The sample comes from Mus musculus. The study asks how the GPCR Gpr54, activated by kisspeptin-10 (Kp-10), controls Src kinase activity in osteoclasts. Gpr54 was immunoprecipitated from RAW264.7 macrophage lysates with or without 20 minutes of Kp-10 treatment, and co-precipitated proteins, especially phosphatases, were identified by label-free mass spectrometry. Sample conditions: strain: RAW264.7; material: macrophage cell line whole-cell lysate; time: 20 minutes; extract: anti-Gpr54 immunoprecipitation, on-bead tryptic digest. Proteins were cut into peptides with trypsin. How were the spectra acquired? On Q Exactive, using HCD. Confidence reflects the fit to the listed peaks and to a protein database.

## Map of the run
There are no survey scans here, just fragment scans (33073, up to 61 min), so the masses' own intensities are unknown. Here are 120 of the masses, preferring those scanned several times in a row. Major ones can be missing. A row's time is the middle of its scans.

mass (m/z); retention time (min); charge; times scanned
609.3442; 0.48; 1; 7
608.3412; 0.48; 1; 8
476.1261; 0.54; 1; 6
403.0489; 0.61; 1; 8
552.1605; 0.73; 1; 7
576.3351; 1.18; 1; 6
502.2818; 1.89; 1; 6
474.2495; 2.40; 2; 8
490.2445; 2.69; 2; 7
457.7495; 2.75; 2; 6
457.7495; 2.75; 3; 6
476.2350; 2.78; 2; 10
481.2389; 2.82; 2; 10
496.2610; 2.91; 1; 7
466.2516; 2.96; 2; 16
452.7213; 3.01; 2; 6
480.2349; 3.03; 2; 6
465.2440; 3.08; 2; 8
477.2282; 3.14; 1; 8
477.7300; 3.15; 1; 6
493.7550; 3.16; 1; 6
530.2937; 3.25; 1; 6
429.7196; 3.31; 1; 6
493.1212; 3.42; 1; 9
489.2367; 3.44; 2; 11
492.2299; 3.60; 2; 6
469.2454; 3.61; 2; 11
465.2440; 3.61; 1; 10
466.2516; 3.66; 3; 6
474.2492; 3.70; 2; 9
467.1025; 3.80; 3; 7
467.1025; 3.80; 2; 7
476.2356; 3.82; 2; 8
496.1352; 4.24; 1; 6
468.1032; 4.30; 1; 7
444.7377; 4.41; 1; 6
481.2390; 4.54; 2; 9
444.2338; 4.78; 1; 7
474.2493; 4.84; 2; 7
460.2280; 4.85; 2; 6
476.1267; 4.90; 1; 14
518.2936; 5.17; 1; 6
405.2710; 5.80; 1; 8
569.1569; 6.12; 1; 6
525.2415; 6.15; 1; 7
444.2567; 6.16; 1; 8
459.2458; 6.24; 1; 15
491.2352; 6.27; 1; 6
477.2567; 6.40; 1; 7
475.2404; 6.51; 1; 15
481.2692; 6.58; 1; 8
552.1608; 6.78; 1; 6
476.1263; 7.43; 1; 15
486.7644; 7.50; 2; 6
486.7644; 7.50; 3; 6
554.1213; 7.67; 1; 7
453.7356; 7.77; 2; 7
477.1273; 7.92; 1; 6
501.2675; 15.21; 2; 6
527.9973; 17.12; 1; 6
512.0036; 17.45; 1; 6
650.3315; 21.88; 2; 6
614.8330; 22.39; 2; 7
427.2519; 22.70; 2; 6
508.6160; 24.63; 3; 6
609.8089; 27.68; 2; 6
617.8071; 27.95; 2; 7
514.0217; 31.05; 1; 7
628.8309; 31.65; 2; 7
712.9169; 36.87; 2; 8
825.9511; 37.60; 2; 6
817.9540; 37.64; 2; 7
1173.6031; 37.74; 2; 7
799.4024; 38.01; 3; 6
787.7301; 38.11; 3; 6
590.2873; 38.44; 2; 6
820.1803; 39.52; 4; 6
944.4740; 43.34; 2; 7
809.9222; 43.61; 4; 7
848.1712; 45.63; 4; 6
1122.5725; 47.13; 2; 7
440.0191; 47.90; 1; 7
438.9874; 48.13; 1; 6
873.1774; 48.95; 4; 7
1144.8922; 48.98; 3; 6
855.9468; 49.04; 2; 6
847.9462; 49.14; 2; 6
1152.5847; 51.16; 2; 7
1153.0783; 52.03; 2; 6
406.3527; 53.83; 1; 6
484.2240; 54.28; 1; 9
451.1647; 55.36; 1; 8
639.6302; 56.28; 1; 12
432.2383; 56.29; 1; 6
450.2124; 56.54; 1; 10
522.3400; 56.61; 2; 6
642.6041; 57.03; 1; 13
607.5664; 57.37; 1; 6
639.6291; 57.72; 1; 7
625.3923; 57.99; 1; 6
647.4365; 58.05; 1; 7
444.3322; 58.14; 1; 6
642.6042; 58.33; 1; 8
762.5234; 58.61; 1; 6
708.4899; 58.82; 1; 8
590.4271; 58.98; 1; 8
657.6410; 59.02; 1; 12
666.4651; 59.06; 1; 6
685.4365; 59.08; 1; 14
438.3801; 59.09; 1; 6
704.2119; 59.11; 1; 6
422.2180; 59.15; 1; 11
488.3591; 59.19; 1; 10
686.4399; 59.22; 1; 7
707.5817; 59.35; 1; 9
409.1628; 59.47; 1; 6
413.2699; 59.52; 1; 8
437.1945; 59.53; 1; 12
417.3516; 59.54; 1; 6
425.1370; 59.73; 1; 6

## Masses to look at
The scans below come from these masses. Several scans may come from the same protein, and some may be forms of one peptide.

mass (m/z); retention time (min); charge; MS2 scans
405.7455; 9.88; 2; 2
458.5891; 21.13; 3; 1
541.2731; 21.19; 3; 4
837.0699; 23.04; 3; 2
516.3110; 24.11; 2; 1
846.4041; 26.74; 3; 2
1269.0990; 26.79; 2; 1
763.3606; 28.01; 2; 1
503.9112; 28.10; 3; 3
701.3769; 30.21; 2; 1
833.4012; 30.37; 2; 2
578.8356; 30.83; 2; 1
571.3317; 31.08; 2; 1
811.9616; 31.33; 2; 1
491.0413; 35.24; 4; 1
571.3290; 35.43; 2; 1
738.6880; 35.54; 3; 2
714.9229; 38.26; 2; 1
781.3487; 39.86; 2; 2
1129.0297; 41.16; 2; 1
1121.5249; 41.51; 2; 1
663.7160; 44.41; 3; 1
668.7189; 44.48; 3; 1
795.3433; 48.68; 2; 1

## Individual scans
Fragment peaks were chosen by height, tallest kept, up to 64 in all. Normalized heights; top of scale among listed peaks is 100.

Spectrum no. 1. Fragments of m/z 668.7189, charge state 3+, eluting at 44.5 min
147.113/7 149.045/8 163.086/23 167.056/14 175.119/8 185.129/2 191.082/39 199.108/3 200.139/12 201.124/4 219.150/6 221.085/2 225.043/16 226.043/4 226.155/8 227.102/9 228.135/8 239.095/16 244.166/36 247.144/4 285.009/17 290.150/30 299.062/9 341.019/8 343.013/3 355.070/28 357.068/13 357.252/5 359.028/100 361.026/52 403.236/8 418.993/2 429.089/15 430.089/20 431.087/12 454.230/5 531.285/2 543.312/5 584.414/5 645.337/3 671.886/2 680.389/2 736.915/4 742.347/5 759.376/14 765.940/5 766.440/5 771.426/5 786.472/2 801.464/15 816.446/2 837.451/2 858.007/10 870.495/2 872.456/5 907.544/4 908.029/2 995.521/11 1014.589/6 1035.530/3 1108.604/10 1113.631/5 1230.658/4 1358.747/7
Top candidate: [Carbamyl]-FVIATSTKVDISDVKIPK (confidence 90%)
From: Large ribosomal subunit protein eL6 (Rpl6, P47911)
Peak identities: 147.113 (y1), 244.166 (y2), 357.252 (y3), 584.414 (y5), 786.472 (y7), 1014.589 (y9), 765.940 (y14(2+)), 801.464 (y15(2+)), 858.007 (y16(2+)), 907.544 (y17(2+)), 191.082 (b1), 290.150 (b2), 403.236 (b3), 226.155 (y2-H2O), 163.086 (a1), 766.440 (y14(2+) iso1)

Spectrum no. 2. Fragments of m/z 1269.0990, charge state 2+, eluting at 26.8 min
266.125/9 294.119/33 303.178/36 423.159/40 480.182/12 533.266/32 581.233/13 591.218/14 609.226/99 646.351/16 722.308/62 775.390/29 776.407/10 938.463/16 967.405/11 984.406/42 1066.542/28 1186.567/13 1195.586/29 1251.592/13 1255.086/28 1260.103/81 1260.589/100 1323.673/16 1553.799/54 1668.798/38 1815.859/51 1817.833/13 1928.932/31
Top candidate: [Formyl]-HQEGEIFDTEKEKYEITEQR (confidence 90%)
From: Large ribosomal subunit protein eL6 (Rpl6, P47911)
Peak identities: 303.178 (y2), 533.266 (y4), 646.351 (y5), 775.390 (y6), 938.463 (y7), 1066.542 (y8), 1195.586 (y9), 1323.673 (y10), 1553.799 (y12), 1668.798 (y13), 1815.859 (y14), 1928.932 (y15), 1186.567 (y19(2+)), 294.119 (b2), 423.159 (b3), 480.182 (b4), 609.226 (b5), 722.308 (b6), 984.406 (b8), 591.218 (b5-H2O), 266.125 (a2), 581.233 (a5), 1260.103 (prec-H2O(2+)), 1260.589 (prec-NH3(2+))

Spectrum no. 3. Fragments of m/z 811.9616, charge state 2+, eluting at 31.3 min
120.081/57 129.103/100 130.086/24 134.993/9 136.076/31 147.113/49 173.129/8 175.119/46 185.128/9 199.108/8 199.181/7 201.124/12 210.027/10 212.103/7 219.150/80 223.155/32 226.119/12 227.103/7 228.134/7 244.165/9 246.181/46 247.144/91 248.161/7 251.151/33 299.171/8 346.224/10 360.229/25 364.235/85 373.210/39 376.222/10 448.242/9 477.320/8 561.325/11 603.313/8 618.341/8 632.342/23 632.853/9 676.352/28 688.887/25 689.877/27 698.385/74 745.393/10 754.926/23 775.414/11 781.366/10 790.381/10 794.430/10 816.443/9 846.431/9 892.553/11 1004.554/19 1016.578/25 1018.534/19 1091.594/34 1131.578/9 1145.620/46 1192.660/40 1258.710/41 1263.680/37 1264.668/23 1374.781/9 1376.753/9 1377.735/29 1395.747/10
Top candidate: FVIATSTKVDISDVK (confidence 99%)
From: Large ribosomal subunit protein eL6 (Rpl6, P47911)
Peak identities: 147.113 (y1), 246.181 (y2), 448.242 (y4), 561.325 (y5), 676.352 (y6), 775.414 (y7), 1004.554 (y9), 1091.594 (y10), 1263.680 (y12), 632.342 (y12(2+)), 1376.753 (y13), 688.887 (y13(2+)), 247.144 (b2), 360.229 (b3), 1377.735 (b13), 129.103 (y1-H2O), 130.086 (y1-NH3), 219.150 (a2), 173.129 (int(IS-CO)), 185.128 (int(IA)), 201.124 (int(IS)), 373.210 (int(IATS)), 120.081 (imm F)

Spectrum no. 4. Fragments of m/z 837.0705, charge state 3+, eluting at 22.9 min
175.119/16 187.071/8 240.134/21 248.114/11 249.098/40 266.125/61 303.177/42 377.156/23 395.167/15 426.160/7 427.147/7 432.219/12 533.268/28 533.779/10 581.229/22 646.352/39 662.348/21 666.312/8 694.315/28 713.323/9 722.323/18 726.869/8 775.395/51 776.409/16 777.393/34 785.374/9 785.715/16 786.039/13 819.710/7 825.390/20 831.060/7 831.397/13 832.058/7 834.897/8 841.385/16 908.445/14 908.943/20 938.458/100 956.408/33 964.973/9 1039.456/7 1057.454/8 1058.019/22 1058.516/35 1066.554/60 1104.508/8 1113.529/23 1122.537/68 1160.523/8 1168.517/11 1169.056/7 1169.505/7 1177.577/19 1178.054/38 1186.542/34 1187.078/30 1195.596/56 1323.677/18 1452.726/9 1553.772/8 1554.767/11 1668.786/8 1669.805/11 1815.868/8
Relative to scan 2, the neutral mass is about 27.99 Da lighter. Recurring here: scan 2's y6, y7, y8, y9, y10, y12, y13 and y14. Moved by the same mass: scan 2's b2 to 266.125, b3 to 395.167, b5 to 581.229, b6 to 694.315, b8 to 956.408.
Top candidate: HQEGEIFDTEKEKYEITEQR (confidence 99%)
From: Large ribosomal subunit protein eL6 (Rpl6, P47911)
Peak identities: 175.119 (y1), 303.177 (y2), 432.219 (y3), 533.268 (y4), 646.352 (y5), 775.395 (y6), 938.458 (y7), 1066.554 (y8), 533.779 (y8(2+)), 1195.596 (y9), 1323.677 (y10), 662.348 (y10(2+)), 1452.726 (y11), 726.869 (y11(2+)), 1553.772 (y12), 777.393 (y12(2+)), 1668.786 (y13), 834.897 (y13(2+)), 1815.868 (y14), 908.445 (y14(2+)), 964.973 (y15(2+)), 1058.019 (y17(2+)), 1122.537 (y18(2+)), 266.125 (b2), 395.167 (b3), 581.229 (b5), 694.315 (b6), 841.385 (b7), 956.408 (b8), 1057.454 (b9), 722.323 (b12(2+)), 1177.577 (y9-H2O), 1113.529 (y18-H2O(2+)), 1178.054 (y19-NH3(2+)), 248.114 (b2-H2O), 249.098 (b2-NH3), 377.156 (b3-H2O), 1039.456 (b9-H2O), 713.323 (b12-H2O(2+)), 831.060 (prec-H2O(3+)), 831.397 (prec-NH3(3+)), 187.071 (int(EG)), 908.943 (y14(2+) iso1), 1058.516 (y17(2+) iso1), 1554.767 (y12 iso1)

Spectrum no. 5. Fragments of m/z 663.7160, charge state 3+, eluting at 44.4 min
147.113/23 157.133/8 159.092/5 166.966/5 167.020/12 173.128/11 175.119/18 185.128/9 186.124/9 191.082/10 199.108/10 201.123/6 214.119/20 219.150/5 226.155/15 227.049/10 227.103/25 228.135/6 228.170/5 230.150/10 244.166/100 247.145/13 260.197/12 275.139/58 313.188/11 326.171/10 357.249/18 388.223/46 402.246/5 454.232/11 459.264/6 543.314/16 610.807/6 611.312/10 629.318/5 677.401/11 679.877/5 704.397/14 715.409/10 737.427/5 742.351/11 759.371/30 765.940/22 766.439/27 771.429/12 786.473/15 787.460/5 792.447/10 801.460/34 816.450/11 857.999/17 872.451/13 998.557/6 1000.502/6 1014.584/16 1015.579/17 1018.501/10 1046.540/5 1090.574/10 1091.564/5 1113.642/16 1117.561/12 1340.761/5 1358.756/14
Relative to scan 1, the neutral mass is about 15.01 Da lighter. Shared peaks include scan 1's y1, y2, y3, y7, y9, y14(2+), y15(2+) and y16(2+). Moved by the same mass: that scan's b2 to 275.139, b3 to 388.223.
Top candidate: [Formyl]-FVIATSTKVDISDVKIPK (confidence 85%)
From: Large ribosomal subunit protein eL6 (Rpl6, P47911)
Peak identities: 147.113 (y1), 244.166 (y2), 357.249 (y3), 786.473 (y7), 1014.584 (y9), 1113.642 (y10), 715.409 (y13(2+)), 765.940 (y14(2+)), 801.460 (y15(2+)), 857.999 (y16(2+)), 275.139 (b2), 388.223 (b3), 459.264 (b4), 1090.574 (b10), 226.155 (y2-H2O), 792.447 (y15-H2O(2+)), 247.145 (a2), 157.133 (int(IA-CO)), 173.128 (int(IS-CO)), 185.128 (int(IA)), 201.123 (int(IS)), 228.170 (int(KV)), 230.150 (int(TK)), 766.439 (y14(2+) iso1)

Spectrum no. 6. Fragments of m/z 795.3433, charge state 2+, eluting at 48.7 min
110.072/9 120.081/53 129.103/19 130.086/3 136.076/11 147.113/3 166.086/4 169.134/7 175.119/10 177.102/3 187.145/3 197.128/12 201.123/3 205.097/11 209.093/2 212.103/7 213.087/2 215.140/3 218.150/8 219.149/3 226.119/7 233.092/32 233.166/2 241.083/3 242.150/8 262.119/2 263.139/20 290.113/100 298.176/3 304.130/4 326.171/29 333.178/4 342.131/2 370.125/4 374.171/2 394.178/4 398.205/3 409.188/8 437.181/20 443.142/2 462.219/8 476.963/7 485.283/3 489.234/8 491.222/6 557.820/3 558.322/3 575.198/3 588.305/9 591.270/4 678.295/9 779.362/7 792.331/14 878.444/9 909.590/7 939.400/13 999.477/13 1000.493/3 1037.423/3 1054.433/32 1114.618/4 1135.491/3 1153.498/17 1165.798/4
Top candidate: [Formyl]-GFGFVDFNSEEDAK (confidence 90%)
From: Nucleolin (Ncl, P09405)
Peak identities: 147.113 (y1), 218.150 (y2), 333.178 (y3), 462.219 (y4), 678.295 (y6), 792.331 (y7), 939.400 (y8), 1054.433 (y9), 1153.498 (y10), 233.092 (b2), 290.113 (b3), 437.181 (b4), 129.103 (y1-H2O), 130.086 (y1-NH3), 201.123 (y2-NH3), 1135.491 (y10-H2O), 205.097 (a2), 262.119 (a3), 409.188 (a4), 120.081 (imm F)

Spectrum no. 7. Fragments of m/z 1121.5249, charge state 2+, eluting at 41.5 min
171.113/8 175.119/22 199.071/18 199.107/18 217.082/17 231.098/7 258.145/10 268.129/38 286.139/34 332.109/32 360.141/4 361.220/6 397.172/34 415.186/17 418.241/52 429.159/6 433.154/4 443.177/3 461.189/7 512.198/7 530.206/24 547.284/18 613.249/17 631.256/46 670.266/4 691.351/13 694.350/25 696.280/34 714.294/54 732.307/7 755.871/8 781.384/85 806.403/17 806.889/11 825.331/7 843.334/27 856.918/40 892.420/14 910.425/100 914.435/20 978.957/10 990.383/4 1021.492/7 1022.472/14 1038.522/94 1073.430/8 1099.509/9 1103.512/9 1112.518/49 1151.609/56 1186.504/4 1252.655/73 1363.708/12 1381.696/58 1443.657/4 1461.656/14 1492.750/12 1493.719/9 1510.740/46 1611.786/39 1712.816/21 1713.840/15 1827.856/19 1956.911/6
Top candidate: [Formyl]-GLSEDTTEETLKESFEGSVR (confidence 75%)
From: Nucleolin (Ncl, P09405), if the peptide is right
Peak identities: 175.119 (y1), 361.220 (y3), 418.241 (y4), 547.284 (y5), 694.350 (y6), 781.384 (y7), 910.425 (y8), 1038.522 (y9), 1151.609 (y10), 1252.655 (y11), 1381.696 (y12), 691.351 (y12(2+)), 1510.740 (y13), 755.871 (y13(2+)), 1611.786 (y14), 806.403 (y14(2+)), 1712.816 (y15), 856.918 (y15(2+)), 1827.856 (y16), 914.435 (y16(2+)), 1956.911 (y17), 978.957 (y17(2+)), 1022.472 (y18(2+)), 199.107 (b2), 286.139 (b3), 415.186 (b4), 530.206 (b5), 631.256 (b6), 732.307 (b7), 990.383 (b9), 1461.656 (b13), 892.420 (y8-H2O), 1021.492 (y9-NH3), 1493.719 (y13-NH3), 268.129 (b3-H2O), 397.172 (b4-H2O), 512.198 (b5-H2O), 613.249 (b6-H2O), 714.294 (b7-H2O), 843.334 (b8-H2O), 1073.430 (b10-H2O), 1186.504 (b11-H2O), 1443.657 (b13-H2O), 171.113 (a2), 258.145 (a3), 1112.518 (prec-H2O(2+)), 199.071 (int(SE-H2O)), 217.082 (int(SE)), 231.098 (int(TE)), 332.109 (int(SED)), 360.141 (int(TEE)), 433.154 (int(SEDT)), 461.189 (int(TTEE))

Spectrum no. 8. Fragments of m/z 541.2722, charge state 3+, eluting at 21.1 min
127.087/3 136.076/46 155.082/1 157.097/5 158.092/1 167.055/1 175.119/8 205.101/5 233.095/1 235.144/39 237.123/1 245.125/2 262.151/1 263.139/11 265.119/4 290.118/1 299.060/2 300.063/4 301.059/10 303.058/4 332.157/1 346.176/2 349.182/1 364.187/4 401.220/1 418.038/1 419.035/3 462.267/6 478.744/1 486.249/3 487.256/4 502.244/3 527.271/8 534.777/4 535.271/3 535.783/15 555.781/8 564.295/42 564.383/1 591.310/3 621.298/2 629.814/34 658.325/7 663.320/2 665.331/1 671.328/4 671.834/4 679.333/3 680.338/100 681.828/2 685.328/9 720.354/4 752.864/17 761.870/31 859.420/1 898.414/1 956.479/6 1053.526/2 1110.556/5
Top candidate: VYTMGPPREELSSR (confidence 99%)
Peak identities: 175.119 (y1), 262.151 (y2), 349.182 (y3), 462.267 (y4), 591.310 (y5), 720.354 (y6), 487.256 (y8(2+)), 535.783 (y9(2+)), 564.295 (y10(2+)), 629.814 (y11(2+)), 680.338 (y12(2+)), 761.870 (y13(2+)), 263.139 (b2), 364.187 (b3), 158.092 (y1-NH3), 332.157 (y3-NH3), 859.420 (y7-NH3), 956.479 (y8-NH3), 478.744 (y8-NH3(2+)), 1053.526 (y9-NH3), 527.271 (y9-NH3(2+)), 1110.556 (y10-NH3), 555.781 (y10-NH3(2+)), 621.298 (y11-NH3(2+)), 671.328 (y12-H2O(2+)), 752.864 (y13-H2O(2+)), 245.125 (b2-H2O), 346.176 (b3-H2O), 235.144 (a2), 535.271 (prec-H2O(3+)), 127.087 (int(GP-CO)), 155.082 (int(GP)), 205.101 (int(TM-CO)), 233.095 (int(TM)), 237.123 (int(YT-CO)), 265.119 (int(YT)), 290.118 (int(TMG)), 136.076 (imm Y), 671.834 (y12-H2O(2+) iso1)

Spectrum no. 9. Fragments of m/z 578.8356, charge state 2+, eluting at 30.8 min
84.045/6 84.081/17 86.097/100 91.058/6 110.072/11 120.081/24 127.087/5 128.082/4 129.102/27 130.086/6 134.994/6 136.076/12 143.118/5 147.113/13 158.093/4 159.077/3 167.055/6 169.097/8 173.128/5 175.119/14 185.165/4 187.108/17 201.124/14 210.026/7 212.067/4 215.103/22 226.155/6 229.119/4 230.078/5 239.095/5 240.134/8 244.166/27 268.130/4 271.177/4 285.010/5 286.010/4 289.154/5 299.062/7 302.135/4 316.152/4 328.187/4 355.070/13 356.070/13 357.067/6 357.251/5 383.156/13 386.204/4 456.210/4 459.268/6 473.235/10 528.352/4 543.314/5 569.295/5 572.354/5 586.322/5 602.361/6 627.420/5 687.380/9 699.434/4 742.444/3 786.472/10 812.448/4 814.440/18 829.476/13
Against scan 1, the neutral mass is about 847.48 Da lighter. Recurring here: scan 1's y1, y2 and y3.
Top candidate: VDISDVK[Carbamyl]IPK (confidence 90%)
From: Large ribosomal subunit protein eL6 (Rpl6, P47911)
Peak identities: 147.113 (y1), 244.166 (y2), 357.251 (y3), 528.352 (y4), 627.420 (y5), 742.444 (y6), 829.476 (y7), 215.103 (b2), 328.187 (b3), 129.102 (y1-H2O), 130.086 (y1-NH3), 226.155 (y2-H2O), 812.448 (y7-NH3), 187.108 (a2), 302.135 (int(SDV)), 316.152 (int(DIS)), 386.204 (int(DVK[Carbamyl])), 473.235 (int(SDVK[Carbamyl])), 84.081 (imm K-NH3), 86.097 (imm L/I)

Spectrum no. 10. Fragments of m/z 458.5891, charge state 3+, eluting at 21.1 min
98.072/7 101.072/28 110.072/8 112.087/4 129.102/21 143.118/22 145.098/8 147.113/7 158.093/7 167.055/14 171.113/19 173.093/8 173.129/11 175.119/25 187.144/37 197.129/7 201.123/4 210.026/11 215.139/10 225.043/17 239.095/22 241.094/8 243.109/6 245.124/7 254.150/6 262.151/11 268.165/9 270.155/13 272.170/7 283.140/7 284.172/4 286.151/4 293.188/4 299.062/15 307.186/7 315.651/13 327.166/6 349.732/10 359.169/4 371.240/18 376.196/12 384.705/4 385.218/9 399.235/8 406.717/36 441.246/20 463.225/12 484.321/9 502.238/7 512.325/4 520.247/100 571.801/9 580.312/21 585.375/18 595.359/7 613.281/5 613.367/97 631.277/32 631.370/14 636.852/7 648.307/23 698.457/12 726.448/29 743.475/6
Top candidate: TIRLELQGSNSR (confidence 99%)
From: Nucleolin (Ncl, P09405)
Peak identities: 175.119 (y1), 262.151 (y2), 376.196 (y3), 463.225 (y4), 520.247 (y5), 648.307 (y6), 580.312 (y10(2+)), 636.852 (y11(2+)), 215.139 (b2), 371.240 (b3), 484.321 (b4), 613.367 (b5), 307.186 (b5(2+)), 726.448 (b6), 158.093 (y1-NH3), 245.124 (y2-NH3), 359.169 (y3-NH3), 502.238 (y5-H2O), 631.277 (y6-NH3), 315.651 (y6-H2O(2+)), 571.801 (y10-NH3(2+)), 197.129 (b2-H2O), 595.359 (b5-H2O), 187.144 (a2), 585.375 (a5), 698.457 (a6), 399.235 (int(RLE)), 101.072 (imm Q), 112.087 (imm R-NH3)

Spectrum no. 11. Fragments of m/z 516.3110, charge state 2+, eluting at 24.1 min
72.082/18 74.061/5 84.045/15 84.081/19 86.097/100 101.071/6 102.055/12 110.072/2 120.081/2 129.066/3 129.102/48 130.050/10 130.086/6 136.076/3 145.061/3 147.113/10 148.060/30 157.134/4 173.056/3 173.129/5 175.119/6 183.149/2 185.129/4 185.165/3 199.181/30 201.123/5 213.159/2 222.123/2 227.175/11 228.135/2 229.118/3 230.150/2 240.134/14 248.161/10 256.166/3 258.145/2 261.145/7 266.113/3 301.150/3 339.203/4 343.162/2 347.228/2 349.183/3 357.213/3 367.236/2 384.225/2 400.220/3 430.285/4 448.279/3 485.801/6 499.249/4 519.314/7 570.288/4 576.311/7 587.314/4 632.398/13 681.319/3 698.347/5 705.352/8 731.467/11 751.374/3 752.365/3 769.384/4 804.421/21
Top candidate: [Carbamyl]-EKVLATVTK (confidence 85%)
From: Large ribosomal subunit protein eL6 (Rpl6, P47911)
Peak identities: 147.113 (y1), 248.161 (y2), 347.228 (y3), 448.279 (y4), 519.314 (y5), 632.398 (y6), 731.467 (y7), 430.285 (y8(2+)), 173.056 (b1), 301.150 (b2), 400.220 (b3), 129.102 (y1-H2O), 130.086 (y1-NH3), 230.150 (y2-H2O), 145.061 (a1), 72.082 (imm V), 74.061 (imm T), 84.045 (imm E-H2O), 84.081 (imm K-NH3), 86.097 (imm L/I), 102.055 (imm E)

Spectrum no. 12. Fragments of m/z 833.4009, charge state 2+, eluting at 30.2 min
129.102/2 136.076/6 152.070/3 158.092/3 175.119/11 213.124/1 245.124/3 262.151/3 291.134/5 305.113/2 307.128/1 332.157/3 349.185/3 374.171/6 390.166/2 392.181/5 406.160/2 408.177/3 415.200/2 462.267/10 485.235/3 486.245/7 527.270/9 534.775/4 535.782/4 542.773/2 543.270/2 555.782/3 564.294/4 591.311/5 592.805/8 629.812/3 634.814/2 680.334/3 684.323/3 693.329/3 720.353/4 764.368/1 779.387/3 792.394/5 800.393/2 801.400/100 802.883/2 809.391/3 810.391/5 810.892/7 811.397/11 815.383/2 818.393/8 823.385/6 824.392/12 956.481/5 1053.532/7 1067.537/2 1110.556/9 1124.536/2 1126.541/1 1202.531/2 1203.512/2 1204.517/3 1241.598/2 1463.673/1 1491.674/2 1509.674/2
Relative to scan 8, this peptide measures about 43.99 Da heavier. The peaks in common include that scan's y1, y2, y3, y4, y5, y6, y9(2+) and y10(2+).
Top candidate: [Formyl]-VYTM[Oxidation]GPPREELSSR (confidence 90%)
Peak identities: 175.119 (y1), 262.151 (y2), 349.185 (y3), 462.267 (y4), 591.311 (y5), 720.353 (y6), 535.782 (y9(2+)), 564.294 (y10(2+)), 291.134 (b2), 392.181 (b3), 1491.674 (b13), 158.092 (y1-NH3), 245.124 (y2-NH3), 332.157 (y3-NH3), 956.481 (y8-NH3), 1053.532 (y9-NH3), 527.270 (y9-NH3(2+)), 1110.556 (y10-NH3), 555.782 (y10-NH3(2+)), 374.171 (b3-H2O), 801.400 (prec-CH4SO(2+)), 824.392 (prec-H2O(2+)), 136.076 (imm Y)

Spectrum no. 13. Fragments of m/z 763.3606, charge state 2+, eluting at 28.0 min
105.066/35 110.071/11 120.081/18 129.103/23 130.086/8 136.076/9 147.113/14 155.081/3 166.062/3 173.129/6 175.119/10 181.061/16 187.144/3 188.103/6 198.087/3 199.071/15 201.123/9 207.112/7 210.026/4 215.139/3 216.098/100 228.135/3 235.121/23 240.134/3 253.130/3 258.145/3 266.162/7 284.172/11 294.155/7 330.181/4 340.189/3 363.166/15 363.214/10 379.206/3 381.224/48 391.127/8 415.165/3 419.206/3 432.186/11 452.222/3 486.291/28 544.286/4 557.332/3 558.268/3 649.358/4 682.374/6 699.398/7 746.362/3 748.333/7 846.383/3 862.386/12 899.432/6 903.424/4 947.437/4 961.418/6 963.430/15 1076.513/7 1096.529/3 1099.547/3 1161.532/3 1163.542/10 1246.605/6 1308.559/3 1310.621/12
Top candidate: SQFSLTNGM[Oxidation]YPHK (confidence 99%)
From: Large ribosomal subunit protein eL6 (Rpl6, P47911)
Peak identities: 147.113 (y1), 284.172 (y2), 381.224 (y3), 544.286 (y4), 748.333 (y6), 862.386 (y7), 963.430 (y8), 1076.513 (y9), 1163.542 (y10), 1310.621 (y11), 216.098 (b2), 363.166 (b3), 129.103 (y1-H2O), 130.086 (y1-NH3), 266.162 (y2-H2O), 363.214 (y3-H2O), 899.432 (y8-CH4SO), 1099.547 (y10-CH4SO), 198.087 (b2-H2O), 199.071 (b2-NH3), 432.186 (b4-H2O), 188.103 (a2), 173.129 (int(SL-CO)), 187.144 (int(LT-CO)), 201.123 (int(SL)), 215.139 (int(LT)), 110.071 (imm H), 120.081 (imm F), 136.076 (imm Y)

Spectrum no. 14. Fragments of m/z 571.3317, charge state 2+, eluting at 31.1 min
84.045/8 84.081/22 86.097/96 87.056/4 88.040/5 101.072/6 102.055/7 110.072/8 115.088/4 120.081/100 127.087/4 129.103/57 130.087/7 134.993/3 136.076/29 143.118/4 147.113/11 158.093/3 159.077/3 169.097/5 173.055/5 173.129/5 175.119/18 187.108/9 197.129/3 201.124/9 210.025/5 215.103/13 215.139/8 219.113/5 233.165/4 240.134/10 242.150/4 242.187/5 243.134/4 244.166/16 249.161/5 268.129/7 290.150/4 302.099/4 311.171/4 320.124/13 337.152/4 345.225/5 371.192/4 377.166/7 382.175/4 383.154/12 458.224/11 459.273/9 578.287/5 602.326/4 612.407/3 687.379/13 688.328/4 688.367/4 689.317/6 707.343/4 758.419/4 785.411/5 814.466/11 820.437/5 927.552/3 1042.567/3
Relative to scan 9, this peptide measures about 15.01 Da lighter. Shared peaks include scan 9's b2, y1 and y2. Shifted by that mass: scan 9's y5 to 612.407, y7 to 814.466.
Top candidate: VDISDVK[Formyl]IPK (confidence 75%)
From: Large ribosomal subunit protein eL6 (Rpl6, P47911), if the peptide is right
Peak identities: 147.113 (y1), 244.166 (y2), 612.407 (y5), 814.466 (y7), 927.552 (y8), 215.103 (b2), 785.411 (b7), 129.103 (y1-H2O), 130.087 (y1-NH3), 187.108 (a2), 371.192 (int(DVK[Formyl])), 458.224 (int(SDVK[Formyl])), 84.081 (imm K-NH3), 86.097 (imm L/I), 88.040 (imm D)

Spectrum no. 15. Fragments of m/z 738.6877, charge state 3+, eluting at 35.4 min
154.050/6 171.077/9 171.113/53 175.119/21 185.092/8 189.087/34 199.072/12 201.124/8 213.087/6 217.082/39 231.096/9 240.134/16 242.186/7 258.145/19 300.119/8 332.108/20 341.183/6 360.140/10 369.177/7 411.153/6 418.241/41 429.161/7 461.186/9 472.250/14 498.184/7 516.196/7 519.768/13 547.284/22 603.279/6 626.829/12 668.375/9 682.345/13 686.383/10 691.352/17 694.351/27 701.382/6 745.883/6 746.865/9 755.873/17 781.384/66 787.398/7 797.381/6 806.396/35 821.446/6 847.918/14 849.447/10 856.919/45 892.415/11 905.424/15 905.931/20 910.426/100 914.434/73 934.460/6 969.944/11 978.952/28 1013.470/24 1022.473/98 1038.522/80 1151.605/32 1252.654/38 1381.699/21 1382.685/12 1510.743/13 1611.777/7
Top candidate: GLSEDTTEETLKESFEGSVR (confidence 99%)
From: Nucleolin (Ncl, P09405)
Peak identities: 175.119 (y1), 418.241 (y4), 547.284 (y5), 694.351 (y6), 781.384 (y7), 910.426 (y8), 1038.522 (y9), 519.768 (y9(2+)), 1151.605 (y10), 1252.654 (y11), 626.829 (y11(2+)), 1381.699 (y12), 691.352 (y12(2+)), 1510.743 (y13), 755.873 (y13(2+)), 1611.777 (y14), 806.396 (y14(2+)), 856.919 (y15(2+)), 914.434 (y16(2+)), 978.952 (y17(2+)), 1022.473 (y18(2+)), 171.113 (b2), 258.145 (b3), 892.415 (y8-H2O), 682.345 (y12-H2O(2+)), 746.865 (y13-H2O(2+)), 847.918 (y15-H2O(2+)), 905.424 (y16-H2O(2+)), 969.944 (y17-H2O(2+)), 1013.470 (y18-H2O(2+)), 240.134 (b3-H2O), 369.177 (b4-H2O), 189.087 (int(SE-CO)), 199.072 (int(SE-H2O)), 201.124 (int(LS)), 213.087 (int(TE-H2O)), 217.082 (int(SE)), 231.096 (int(TE)), 242.186 (int(LK)), 332.108 (int(SED)), 360.140 (int(TEE)), 461.186 (int(TTEE)), 905.931 (y16-H2O(2+) iso1)

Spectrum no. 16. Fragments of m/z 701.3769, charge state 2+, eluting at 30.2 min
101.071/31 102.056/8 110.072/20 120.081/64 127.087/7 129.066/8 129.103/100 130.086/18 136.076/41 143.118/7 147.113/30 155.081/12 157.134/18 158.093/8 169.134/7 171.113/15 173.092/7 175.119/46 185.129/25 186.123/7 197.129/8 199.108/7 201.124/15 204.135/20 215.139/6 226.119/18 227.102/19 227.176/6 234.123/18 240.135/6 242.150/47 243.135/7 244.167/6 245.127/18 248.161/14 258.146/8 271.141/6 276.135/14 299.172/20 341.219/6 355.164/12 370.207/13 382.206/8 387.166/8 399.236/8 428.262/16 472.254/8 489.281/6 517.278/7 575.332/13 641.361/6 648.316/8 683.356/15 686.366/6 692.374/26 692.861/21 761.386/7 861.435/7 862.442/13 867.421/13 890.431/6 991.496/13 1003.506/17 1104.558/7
Against scan 10, this peptide measures about 27.99 Da heavier. Recurring here: scan 10's y1 and y6. Moved by the same mass: scan 10's b2 to 243.135, b3 to 399.236, b5 to 641.361.
Top candidate: [Formyl]-TIRLELQGSNSR (confidence 65%)
From: Nucleolin (Ncl, P09405), if the peptide is right
Peak identities: 175.119 (y1), 648.316 (y6), 761.386 (y7), 890.431 (y8), 1003.506 (y9), 243.135 (b2), 399.236 (b3), 641.361 (b5), 158.093 (y1-NH3), 245.127 (y2-NH3), 382.206 (b3-NH3), 102.056 (a1), 215.139 (a2), 692.374 (prec-H2O(2+)), 692.861 (prec-NH3(2+)), 101.071 (imm Q)

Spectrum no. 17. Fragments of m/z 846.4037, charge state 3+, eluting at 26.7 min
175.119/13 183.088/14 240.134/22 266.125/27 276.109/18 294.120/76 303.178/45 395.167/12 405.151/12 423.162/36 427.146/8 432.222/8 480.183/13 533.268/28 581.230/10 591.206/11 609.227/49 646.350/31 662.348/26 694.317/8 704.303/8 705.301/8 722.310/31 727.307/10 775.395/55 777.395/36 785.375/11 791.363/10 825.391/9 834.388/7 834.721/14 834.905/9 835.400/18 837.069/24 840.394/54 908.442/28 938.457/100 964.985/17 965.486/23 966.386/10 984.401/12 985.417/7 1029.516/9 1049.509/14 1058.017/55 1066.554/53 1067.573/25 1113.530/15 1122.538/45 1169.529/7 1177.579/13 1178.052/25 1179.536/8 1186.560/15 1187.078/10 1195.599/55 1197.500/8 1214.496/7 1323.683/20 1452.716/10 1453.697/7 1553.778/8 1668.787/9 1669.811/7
Same neutral mass as scan 2, at another charge and at about the same time. The peaks in common include scan 2's y5, y6, y7, y8, y9, y10, y12 and y19(2+).
Top candidate: [Formyl]-HQEGEIFDTEKEKYEITEQR (confidence 90%)
From: Large ribosomal subunit protein eL6 (Rpl6, P47911)
Peak identities: 175.119 (y1), 303.178 (y2), 432.222 (y3), 533.268 (y4), 646.350 (y5), 775.395 (y6), 938.457 (y7), 1066.554 (y8), 1195.599 (y9), 1323.683 (y10), 662.348 (y10(2+)), 1553.778 (y12), 777.395 (y12(2+)), 834.905 (y13(2+)), 908.442 (y14(2+)), 964.985 (y15(2+)), 1058.017 (y17(2+)), 1122.538 (y18(2+)), 1186.560 (y19(2+)), 294.120 (b2), 423.162 (b3), 480.183 (b4), 609.227 (b5), 722.310 (b6), 984.401 (b8), 1214.496 (b10), 1177.579 (y9-H2O), 1113.530 (y18-H2O(2+)), 1178.052 (y19-NH3(2+)), 276.109 (b2-H2O), 405.151 (b3-H2O), 704.303 (b6-H2O), 791.363 (b13-H2O(2+)), 266.125 (a2), 395.167 (a3), 581.230 (a5), 694.317 (a6), 840.394 (prec-H2O(3+)), 835.400 (y13(2+) iso1), 965.486 (y15(2+) iso1)

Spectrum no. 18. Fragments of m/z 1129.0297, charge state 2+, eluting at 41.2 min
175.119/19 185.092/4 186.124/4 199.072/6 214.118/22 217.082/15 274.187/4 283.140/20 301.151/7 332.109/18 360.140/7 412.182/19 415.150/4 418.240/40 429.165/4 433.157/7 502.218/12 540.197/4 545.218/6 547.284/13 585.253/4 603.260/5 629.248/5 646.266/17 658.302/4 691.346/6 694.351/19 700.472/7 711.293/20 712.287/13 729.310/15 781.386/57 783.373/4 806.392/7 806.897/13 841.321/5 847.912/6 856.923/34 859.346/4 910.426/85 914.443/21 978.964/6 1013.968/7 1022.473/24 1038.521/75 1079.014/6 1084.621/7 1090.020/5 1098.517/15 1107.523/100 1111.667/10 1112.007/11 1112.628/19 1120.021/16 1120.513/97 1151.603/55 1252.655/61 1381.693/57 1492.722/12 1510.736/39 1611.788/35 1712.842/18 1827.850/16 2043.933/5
Against scan 15, the neutral mass is about 43.00 Da heavier. Shared peaks include that scan's y12(2+), y13, y14, y14(2+), y15(2+), y16(2+), y17(2+) and y18(2+). Shifted by that mass: that scan's b2 to 214.118, b3 to 301.151.
Top candidate: [Carbamyl]-GLSEDTTEETLKESFEGSVR (confidence 75%)
From: Nucleolin (Ncl, P09405), if the peptide is right
Peak identities: 175.119 (y1), 274.187 (y2), 418.240 (y4), 547.284 (y5), 694.351 (y6), 781.386 (y7), 910.426 (y8), 1038.521 (y9), 1151.603 (y10), 1252.655 (y11), 1381.693 (y12), 691.346 (y12(2+)), 1510.736 (y13), 1611.788 (y14), 806.392 (y14(2+)), 1712.842 (y15), 856.923 (y15(2+)), 1827.850 (y16), 914.443 (y16(2+)), 978.964 (y17(2+)), 2043.933 (y18), 1022.473 (y18(2+)), 1079.014 (y19(2+)), 214.118 (b2), 301.151 (b3), 545.218 (b5), 646.266 (b6), 1492.722 (y13-H2O), 847.912 (y15-H2O(2+)), 1013.968 (y18-NH3(2+)), 283.140 (b3-H2O), 412.182 (b4-H2O), 729.310 (b7-H2O), 186.124 (a2), 1120.021 (prec-H2O(2+)), 1120.513 (prec-NH3(2+)), 199.072 (int(SE-H2O)), 217.082 (int(SE)), 332.109 (int(SED)), 360.140 (int(TEE)), 433.157 (int(SEDT)), 806.897 (y14(2+) iso1)

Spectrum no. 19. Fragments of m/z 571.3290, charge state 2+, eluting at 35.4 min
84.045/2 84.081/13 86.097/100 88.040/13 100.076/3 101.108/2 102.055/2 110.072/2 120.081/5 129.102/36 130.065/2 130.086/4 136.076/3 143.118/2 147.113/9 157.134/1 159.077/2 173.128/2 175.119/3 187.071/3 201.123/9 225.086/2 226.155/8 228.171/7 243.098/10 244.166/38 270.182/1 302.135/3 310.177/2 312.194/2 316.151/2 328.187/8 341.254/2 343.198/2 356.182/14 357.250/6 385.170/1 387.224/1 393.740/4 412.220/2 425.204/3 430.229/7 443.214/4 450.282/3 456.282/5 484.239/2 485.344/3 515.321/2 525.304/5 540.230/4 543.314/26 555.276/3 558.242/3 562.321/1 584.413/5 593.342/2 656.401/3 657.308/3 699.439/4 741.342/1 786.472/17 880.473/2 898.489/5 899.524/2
Relative to scan 5, this peptide measures about 847.48 Da lighter. The peaks in common include scan 5's y1, y2, y3 and y7. Shifted by that mass: that scan's b10 to 243.098 (b2 here).
Top candidate: [Formyl]-VDISDVKIPK (confidence 90%)
From: Large ribosomal subunit protein eL6 (Rpl6, P47911)
Peak identities: 147.113 (y1), 244.166 (y2), 357.250 (y3), 485.344 (y4), 584.413 (y5), 699.439 (y6), 786.472 (y7), 393.740 (y7(2+)), 450.282 (y8(2+)), 243.098 (b2), 356.182 (b3), 443.214 (b4), 558.242 (b5), 657.308 (b6), 898.489 (b8), 129.102 (y1-H2O), 130.086 (y1-NH3), 226.155 (y2-H2O), 225.086 (b2-H2O), 425.204 (b4-H2O), 540.230 (b5-H2O), 880.473 (b8-H2O), 100.076 (a1), 328.187 (a3), 562.321 (prec-H2O(2+)), 173.128 (int(IS-CO)), 201.123 (int(IS)), 228.171 (int(VK)), 302.135 (int(SDV)), 316.151 (int(DIS)), 341.254 (int(VKI)), 343.198 (int(DVK)), 430.229 (int(SDVK)), 456.282 (int(DVKI)), 84.081 (imm K-NH3), 86.097 (imm L/I), 88.040 (imm D), 101.108 (imm K)

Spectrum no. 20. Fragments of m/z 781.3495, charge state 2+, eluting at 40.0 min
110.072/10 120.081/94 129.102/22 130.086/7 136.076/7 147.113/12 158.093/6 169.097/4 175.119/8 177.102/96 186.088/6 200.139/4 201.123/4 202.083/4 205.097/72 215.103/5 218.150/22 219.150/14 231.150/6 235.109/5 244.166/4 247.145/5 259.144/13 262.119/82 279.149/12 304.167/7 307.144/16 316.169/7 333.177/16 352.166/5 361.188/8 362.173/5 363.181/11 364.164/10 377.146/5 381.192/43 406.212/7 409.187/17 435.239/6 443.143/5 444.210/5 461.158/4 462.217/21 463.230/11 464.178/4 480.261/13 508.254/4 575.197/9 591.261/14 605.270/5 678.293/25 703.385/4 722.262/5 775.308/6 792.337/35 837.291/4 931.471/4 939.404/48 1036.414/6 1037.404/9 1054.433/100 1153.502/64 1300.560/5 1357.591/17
Compared with scan 6, the neutral mass is about 27.99 Da lighter. The peaks in common include scan 6's y2, y3, y4, y6, y7, y8, y9 and y10. Shifted by that mass: that scan's b3 to 262.119, b4 to 409.187.
Top candidate: GFGFVDFNSEEDAK (confidence 99%)
From: Nucleolin (Ncl, P09405)
Peak identities: 147.113 (y1), 218.150 (y2), 333.177 (y3), 462.217 (y4), 591.261 (y5), 678.293 (y6), 792.337 (y7), 939.404 (y8), 1054.433 (y9), 1153.502 (y10), 1300.560 (y11), 1357.591 (y12), 205.097 (b2), 262.119 (b3), 409.187 (b4), 508.254 (b5), 129.102 (y1-H2O), 130.086 (y1-NH3), 200.139 (y2-H2O), 201.123 (y2-NH3), 444.210 (y4-H2O), 775.308 (y7-NH3), 1036.414 (y9-H2O), 1037.404 (y9-NH3), 605.270 (b6-H2O), 177.102 (a2), 381.192 (a4), 480.261 (a5), 202.083 (int(NS)), 215.103 (int(VD)), 219.150 (int(FV-CO)), 247.145 (int(FV)), 304.167 (int(GFV)), 352.166 (int(FGF)), 362.173 (int(FVD)), 377.146 (int(DFN)), 464.178 (int(DFNS)), 120.081 (imm F)

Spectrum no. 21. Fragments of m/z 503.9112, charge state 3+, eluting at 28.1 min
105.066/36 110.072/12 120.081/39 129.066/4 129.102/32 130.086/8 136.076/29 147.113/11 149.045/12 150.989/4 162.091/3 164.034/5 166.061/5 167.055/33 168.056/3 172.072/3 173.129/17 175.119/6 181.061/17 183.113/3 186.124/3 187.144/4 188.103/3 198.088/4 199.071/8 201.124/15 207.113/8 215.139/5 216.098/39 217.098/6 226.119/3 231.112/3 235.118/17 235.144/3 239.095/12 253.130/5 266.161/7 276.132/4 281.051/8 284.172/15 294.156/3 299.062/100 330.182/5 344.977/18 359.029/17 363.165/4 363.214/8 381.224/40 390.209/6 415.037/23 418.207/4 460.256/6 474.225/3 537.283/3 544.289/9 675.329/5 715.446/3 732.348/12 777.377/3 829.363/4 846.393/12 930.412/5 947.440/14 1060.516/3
Compared with scan 13, the neutral mass is about 15.99 Da lighter. The peaks in common include scan 13's b2, b3, y1, y2, y3 and y4. Shifted by that mass: that scan's y6 to 732.348, y7 to 846.393, y8 to 947.440, y9 to 1060.516.
Top candidate: SQFSLTNGMYPHK (confidence 99%)
From: Large ribosomal subunit protein eL6 (Rpl6, P47911)
Peak identities: 147.113 (y1), 284.172 (y2), 381.224 (y3), 544.289 (y4), 675.329 (y5), 732.348 (y6), 846.393 (y7), 947.440 (y8), 474.225 (y8(2+)), 1060.516 (y9), 216.098 (b2), 363.165 (b3), 129.102 (y1-H2O), 130.086 (y1-NH3), 266.161 (y2-H2O), 363.214 (y3-H2O), 829.363 (y7-NH3), 930.412 (y8-NH3), 198.088 (b2-H2O), 199.071 (b2-NH3), 188.103 (a2), 110.072 (imm H), 120.081 (imm F), 136.076 (imm Y)

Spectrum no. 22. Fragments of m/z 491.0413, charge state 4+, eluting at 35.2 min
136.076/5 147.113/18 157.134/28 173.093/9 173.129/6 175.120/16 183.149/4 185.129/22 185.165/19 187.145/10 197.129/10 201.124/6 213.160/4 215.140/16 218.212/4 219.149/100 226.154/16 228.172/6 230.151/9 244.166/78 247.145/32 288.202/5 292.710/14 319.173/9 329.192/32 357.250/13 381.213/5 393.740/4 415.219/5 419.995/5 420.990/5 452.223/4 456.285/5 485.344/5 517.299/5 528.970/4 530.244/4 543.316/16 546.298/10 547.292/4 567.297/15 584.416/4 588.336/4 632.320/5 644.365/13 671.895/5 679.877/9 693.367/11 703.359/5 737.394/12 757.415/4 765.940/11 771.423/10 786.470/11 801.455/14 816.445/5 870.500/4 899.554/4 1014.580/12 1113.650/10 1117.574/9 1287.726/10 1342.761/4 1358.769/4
Against scan 5, the neutral mass is about 27.99 Da lighter. Shared peaks include scan 5's y1, y2, y3, y7, y9, y10, y14(2+) and y15(2+). Moved by the same mass: that scan's b2 to 247.145.
Top candidate: FVIATSTKVDISDVKIPK (confidence 99%)
From: Large ribosomal subunit protein eL6 (Rpl6, P47911)
Peak identities: 147.113 (y1), 244.166 (y2), 357.250 (y3), 485.344 (y4), 584.416 (y5), 292.710 (y5(2+)), 786.470 (y7), 393.740 (y7(2+)), 899.554 (y8), 1014.580 (y9), 1113.650 (y10), 671.895 (y12(2+)), 765.940 (y14(2+)), 801.455 (y15(2+)), 247.145 (b2), 588.336 (b11(2+)), 226.154 (y2-H2O), 219.149 (a2), 157.134 (int(IA-CO)), 173.093 (int(AT)), 173.129 (int(IS-CO)), 185.129 (int(IA)), 185.165 (int(VI-CO)), 201.124 (int(IS)), 213.160 (int(VI)), 228.172 (int(KV)), 230.151 (int(TK)), 415.219 (int(VDIS)), 456.285 (int(KVDI))

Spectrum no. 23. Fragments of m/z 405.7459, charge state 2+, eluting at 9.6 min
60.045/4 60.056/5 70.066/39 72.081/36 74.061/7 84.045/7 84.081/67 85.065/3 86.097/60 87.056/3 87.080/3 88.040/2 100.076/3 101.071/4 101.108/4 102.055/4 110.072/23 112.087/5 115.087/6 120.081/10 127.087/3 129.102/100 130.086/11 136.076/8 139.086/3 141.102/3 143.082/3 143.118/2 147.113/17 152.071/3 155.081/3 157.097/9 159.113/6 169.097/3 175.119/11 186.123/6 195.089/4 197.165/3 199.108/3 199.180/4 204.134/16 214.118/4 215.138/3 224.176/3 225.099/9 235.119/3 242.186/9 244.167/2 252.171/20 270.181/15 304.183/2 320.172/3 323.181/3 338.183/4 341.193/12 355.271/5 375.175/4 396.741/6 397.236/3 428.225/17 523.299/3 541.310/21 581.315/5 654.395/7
Top candidate: [Formyl]-KLLSHGK (confidence 65%); K[Formyl]LLSHGK (confidence 25%)
The peaks do not settle the modification site.
From: Large ribosomal subunit protein eL6 (Rpl6, P47911)
Peak identities (first sequence): 147.113 (y1), 204.134 (y2), 341.193 (y3), 428.225 (y4), 541.310 (y5), 654.395 (y6), 157.097 (b1), 270.181 (b2), 304.183 (b5(2+)), 130.086 (y1-NH3), 186.123 (y2-H2O), 323.181 (y3-H2O), 523.299 (y5-H2O), 252.171 (b2-H2O), 129.102 (a1), 242.186 (a2), 355.271 (a3), 396.741 (prec-H2O(2+)), 397.236 (prec-NH3(2+)), 195.089 (int(HG)), 225.099 (int(SH)), 320.172 (int(LSH-H2O)), 338.183 (int(LSH)), 60.045 (imm S), 84.081 (imm K-NH3), 86.097 (imm L/I), 101.108 (imm K), 110.072 (imm H)

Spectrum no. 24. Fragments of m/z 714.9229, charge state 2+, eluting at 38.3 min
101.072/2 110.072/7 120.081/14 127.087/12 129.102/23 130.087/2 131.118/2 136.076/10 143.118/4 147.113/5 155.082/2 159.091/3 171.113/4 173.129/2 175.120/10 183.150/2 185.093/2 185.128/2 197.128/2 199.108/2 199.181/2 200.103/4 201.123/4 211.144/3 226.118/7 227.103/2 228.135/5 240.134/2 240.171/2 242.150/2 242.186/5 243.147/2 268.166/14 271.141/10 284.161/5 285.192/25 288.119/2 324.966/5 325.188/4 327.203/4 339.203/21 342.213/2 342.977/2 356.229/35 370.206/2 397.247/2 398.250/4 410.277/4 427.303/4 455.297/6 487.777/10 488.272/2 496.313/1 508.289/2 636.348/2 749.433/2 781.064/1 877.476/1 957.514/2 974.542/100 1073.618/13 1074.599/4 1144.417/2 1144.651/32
Top candidate: [Carbamyl]-IKAVPQLQGYLR (confidence 45%); IK[Carbamyl]AVPQLQGYLR (confidence 45%)
The peaks do not settle the modification site.
From: Large ribosomal subunit protein eL6 (Rpl6, P47911)
Peak identities (first sequence): 175.120 (y1), 508.289 (y4), 636.348 (y5), 749.433 (y6), 974.542 (y8), 487.777 (y8(2+)), 1073.618 (y9), 1144.651 (y10), 285.192 (b2), 356.229 (b3), 455.297 (b4), 397.247 (b7(2+)), 957.514 (y8-NH3), 268.166 (b2-NH3), 339.203 (b3-NH3), 129.102 (a1), 427.303 (a4), 143.118 (int(AV-CO)), 171.113 (int(AV)), 197.128 (int(VP)), 226.118 (int(PQ)), 242.150 (int(QL)), 325.188 (int(VPQ)), 101.072 (imm Q), 136.076 (imm Y)

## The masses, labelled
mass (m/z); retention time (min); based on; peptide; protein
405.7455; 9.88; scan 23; [Formyl]-KLLSHGK (site uncertain); Rpl6
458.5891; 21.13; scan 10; TIRLELQGSNSR; Ncl
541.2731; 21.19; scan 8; VYTMGPPREELSSR; -
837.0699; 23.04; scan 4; HQEGEIFDTEKEKYEITEQR; Rpl6
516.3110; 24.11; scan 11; [Carbamyl]-EKVLATVTK; Rpl6
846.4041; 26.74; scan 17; [Formyl]-HQEGEIFDTEKEKYEITEQR; Rpl6
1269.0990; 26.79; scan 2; [Formyl]-HQEGEIFDTEKEKYEITEQR; Rpl6
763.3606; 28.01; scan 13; SQFSLTNGM[Oxidation]YPHK; Rpl6
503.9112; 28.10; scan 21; SQFSLTNGMYPHK; Rpl6
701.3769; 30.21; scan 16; [Formyl]-TIRLELQGSNSR (uncertain); Ncl, if the peptide is right
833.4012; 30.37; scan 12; [Formyl]-VYTM[Oxidation]GPPREELSSR; -
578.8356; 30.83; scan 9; VDISDVK[Carbamyl]IPK; Rpl6
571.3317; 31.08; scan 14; VDISDVK[Formyl]IPK (uncertain); Rpl6, if the peptide is right
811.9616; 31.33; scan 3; FVIATSTKVDISDVK; Rpl6
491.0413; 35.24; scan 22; FVIATSTKVDISDVKIPK; Rpl6
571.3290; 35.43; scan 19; [Formyl]-VDISDVKIPK; Rpl6
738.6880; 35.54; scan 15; GLSEDTTEETLKESFEGSVR; Ncl
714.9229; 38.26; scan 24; [Carbamyl]-IKAVPQLQGYLR (site uncertain); Rpl6
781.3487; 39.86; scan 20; GFGFVDFNSEEDAK; Ncl
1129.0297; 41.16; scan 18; [Carbamyl]-GLSEDTTEETLKESFEGSVR (uncertain); Ncl, if the peptide is right
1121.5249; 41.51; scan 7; [Formyl]-GLSEDTTEETLKESFEGSVR (uncertain); Ncl, if the peptide is right
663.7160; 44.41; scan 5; [Formyl]-FVIATSTKVDISDVKIPK; Rpl6
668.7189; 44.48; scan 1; [Carbamyl]-FVIATSTKVDISDVKIPK; Rpl6
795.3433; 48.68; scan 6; [Formyl]-GFGFVDFNSEEDAK; Ncl

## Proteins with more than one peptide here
- Scans 1, 2, 3, 4, 5, 9, 11, 13, 17, 19, 21, 22, 23 and 24: 8 peptides of Large ribosomal subunit protein eL6 (Rpl6, P47911). These scans cover residues 94-102, 132-138, 201-218, 235-254 and 269-293 of its 296 residues. Scan 14 may belong here too.
- Scans 6, 10, 15 and 20: 3 peptides of Nucleolin (Ncl, P09405). These scans cover residues 553-564, 575-594 and 608-621 of its 707 residues. Scans 7, 16 and 18 may belong here too.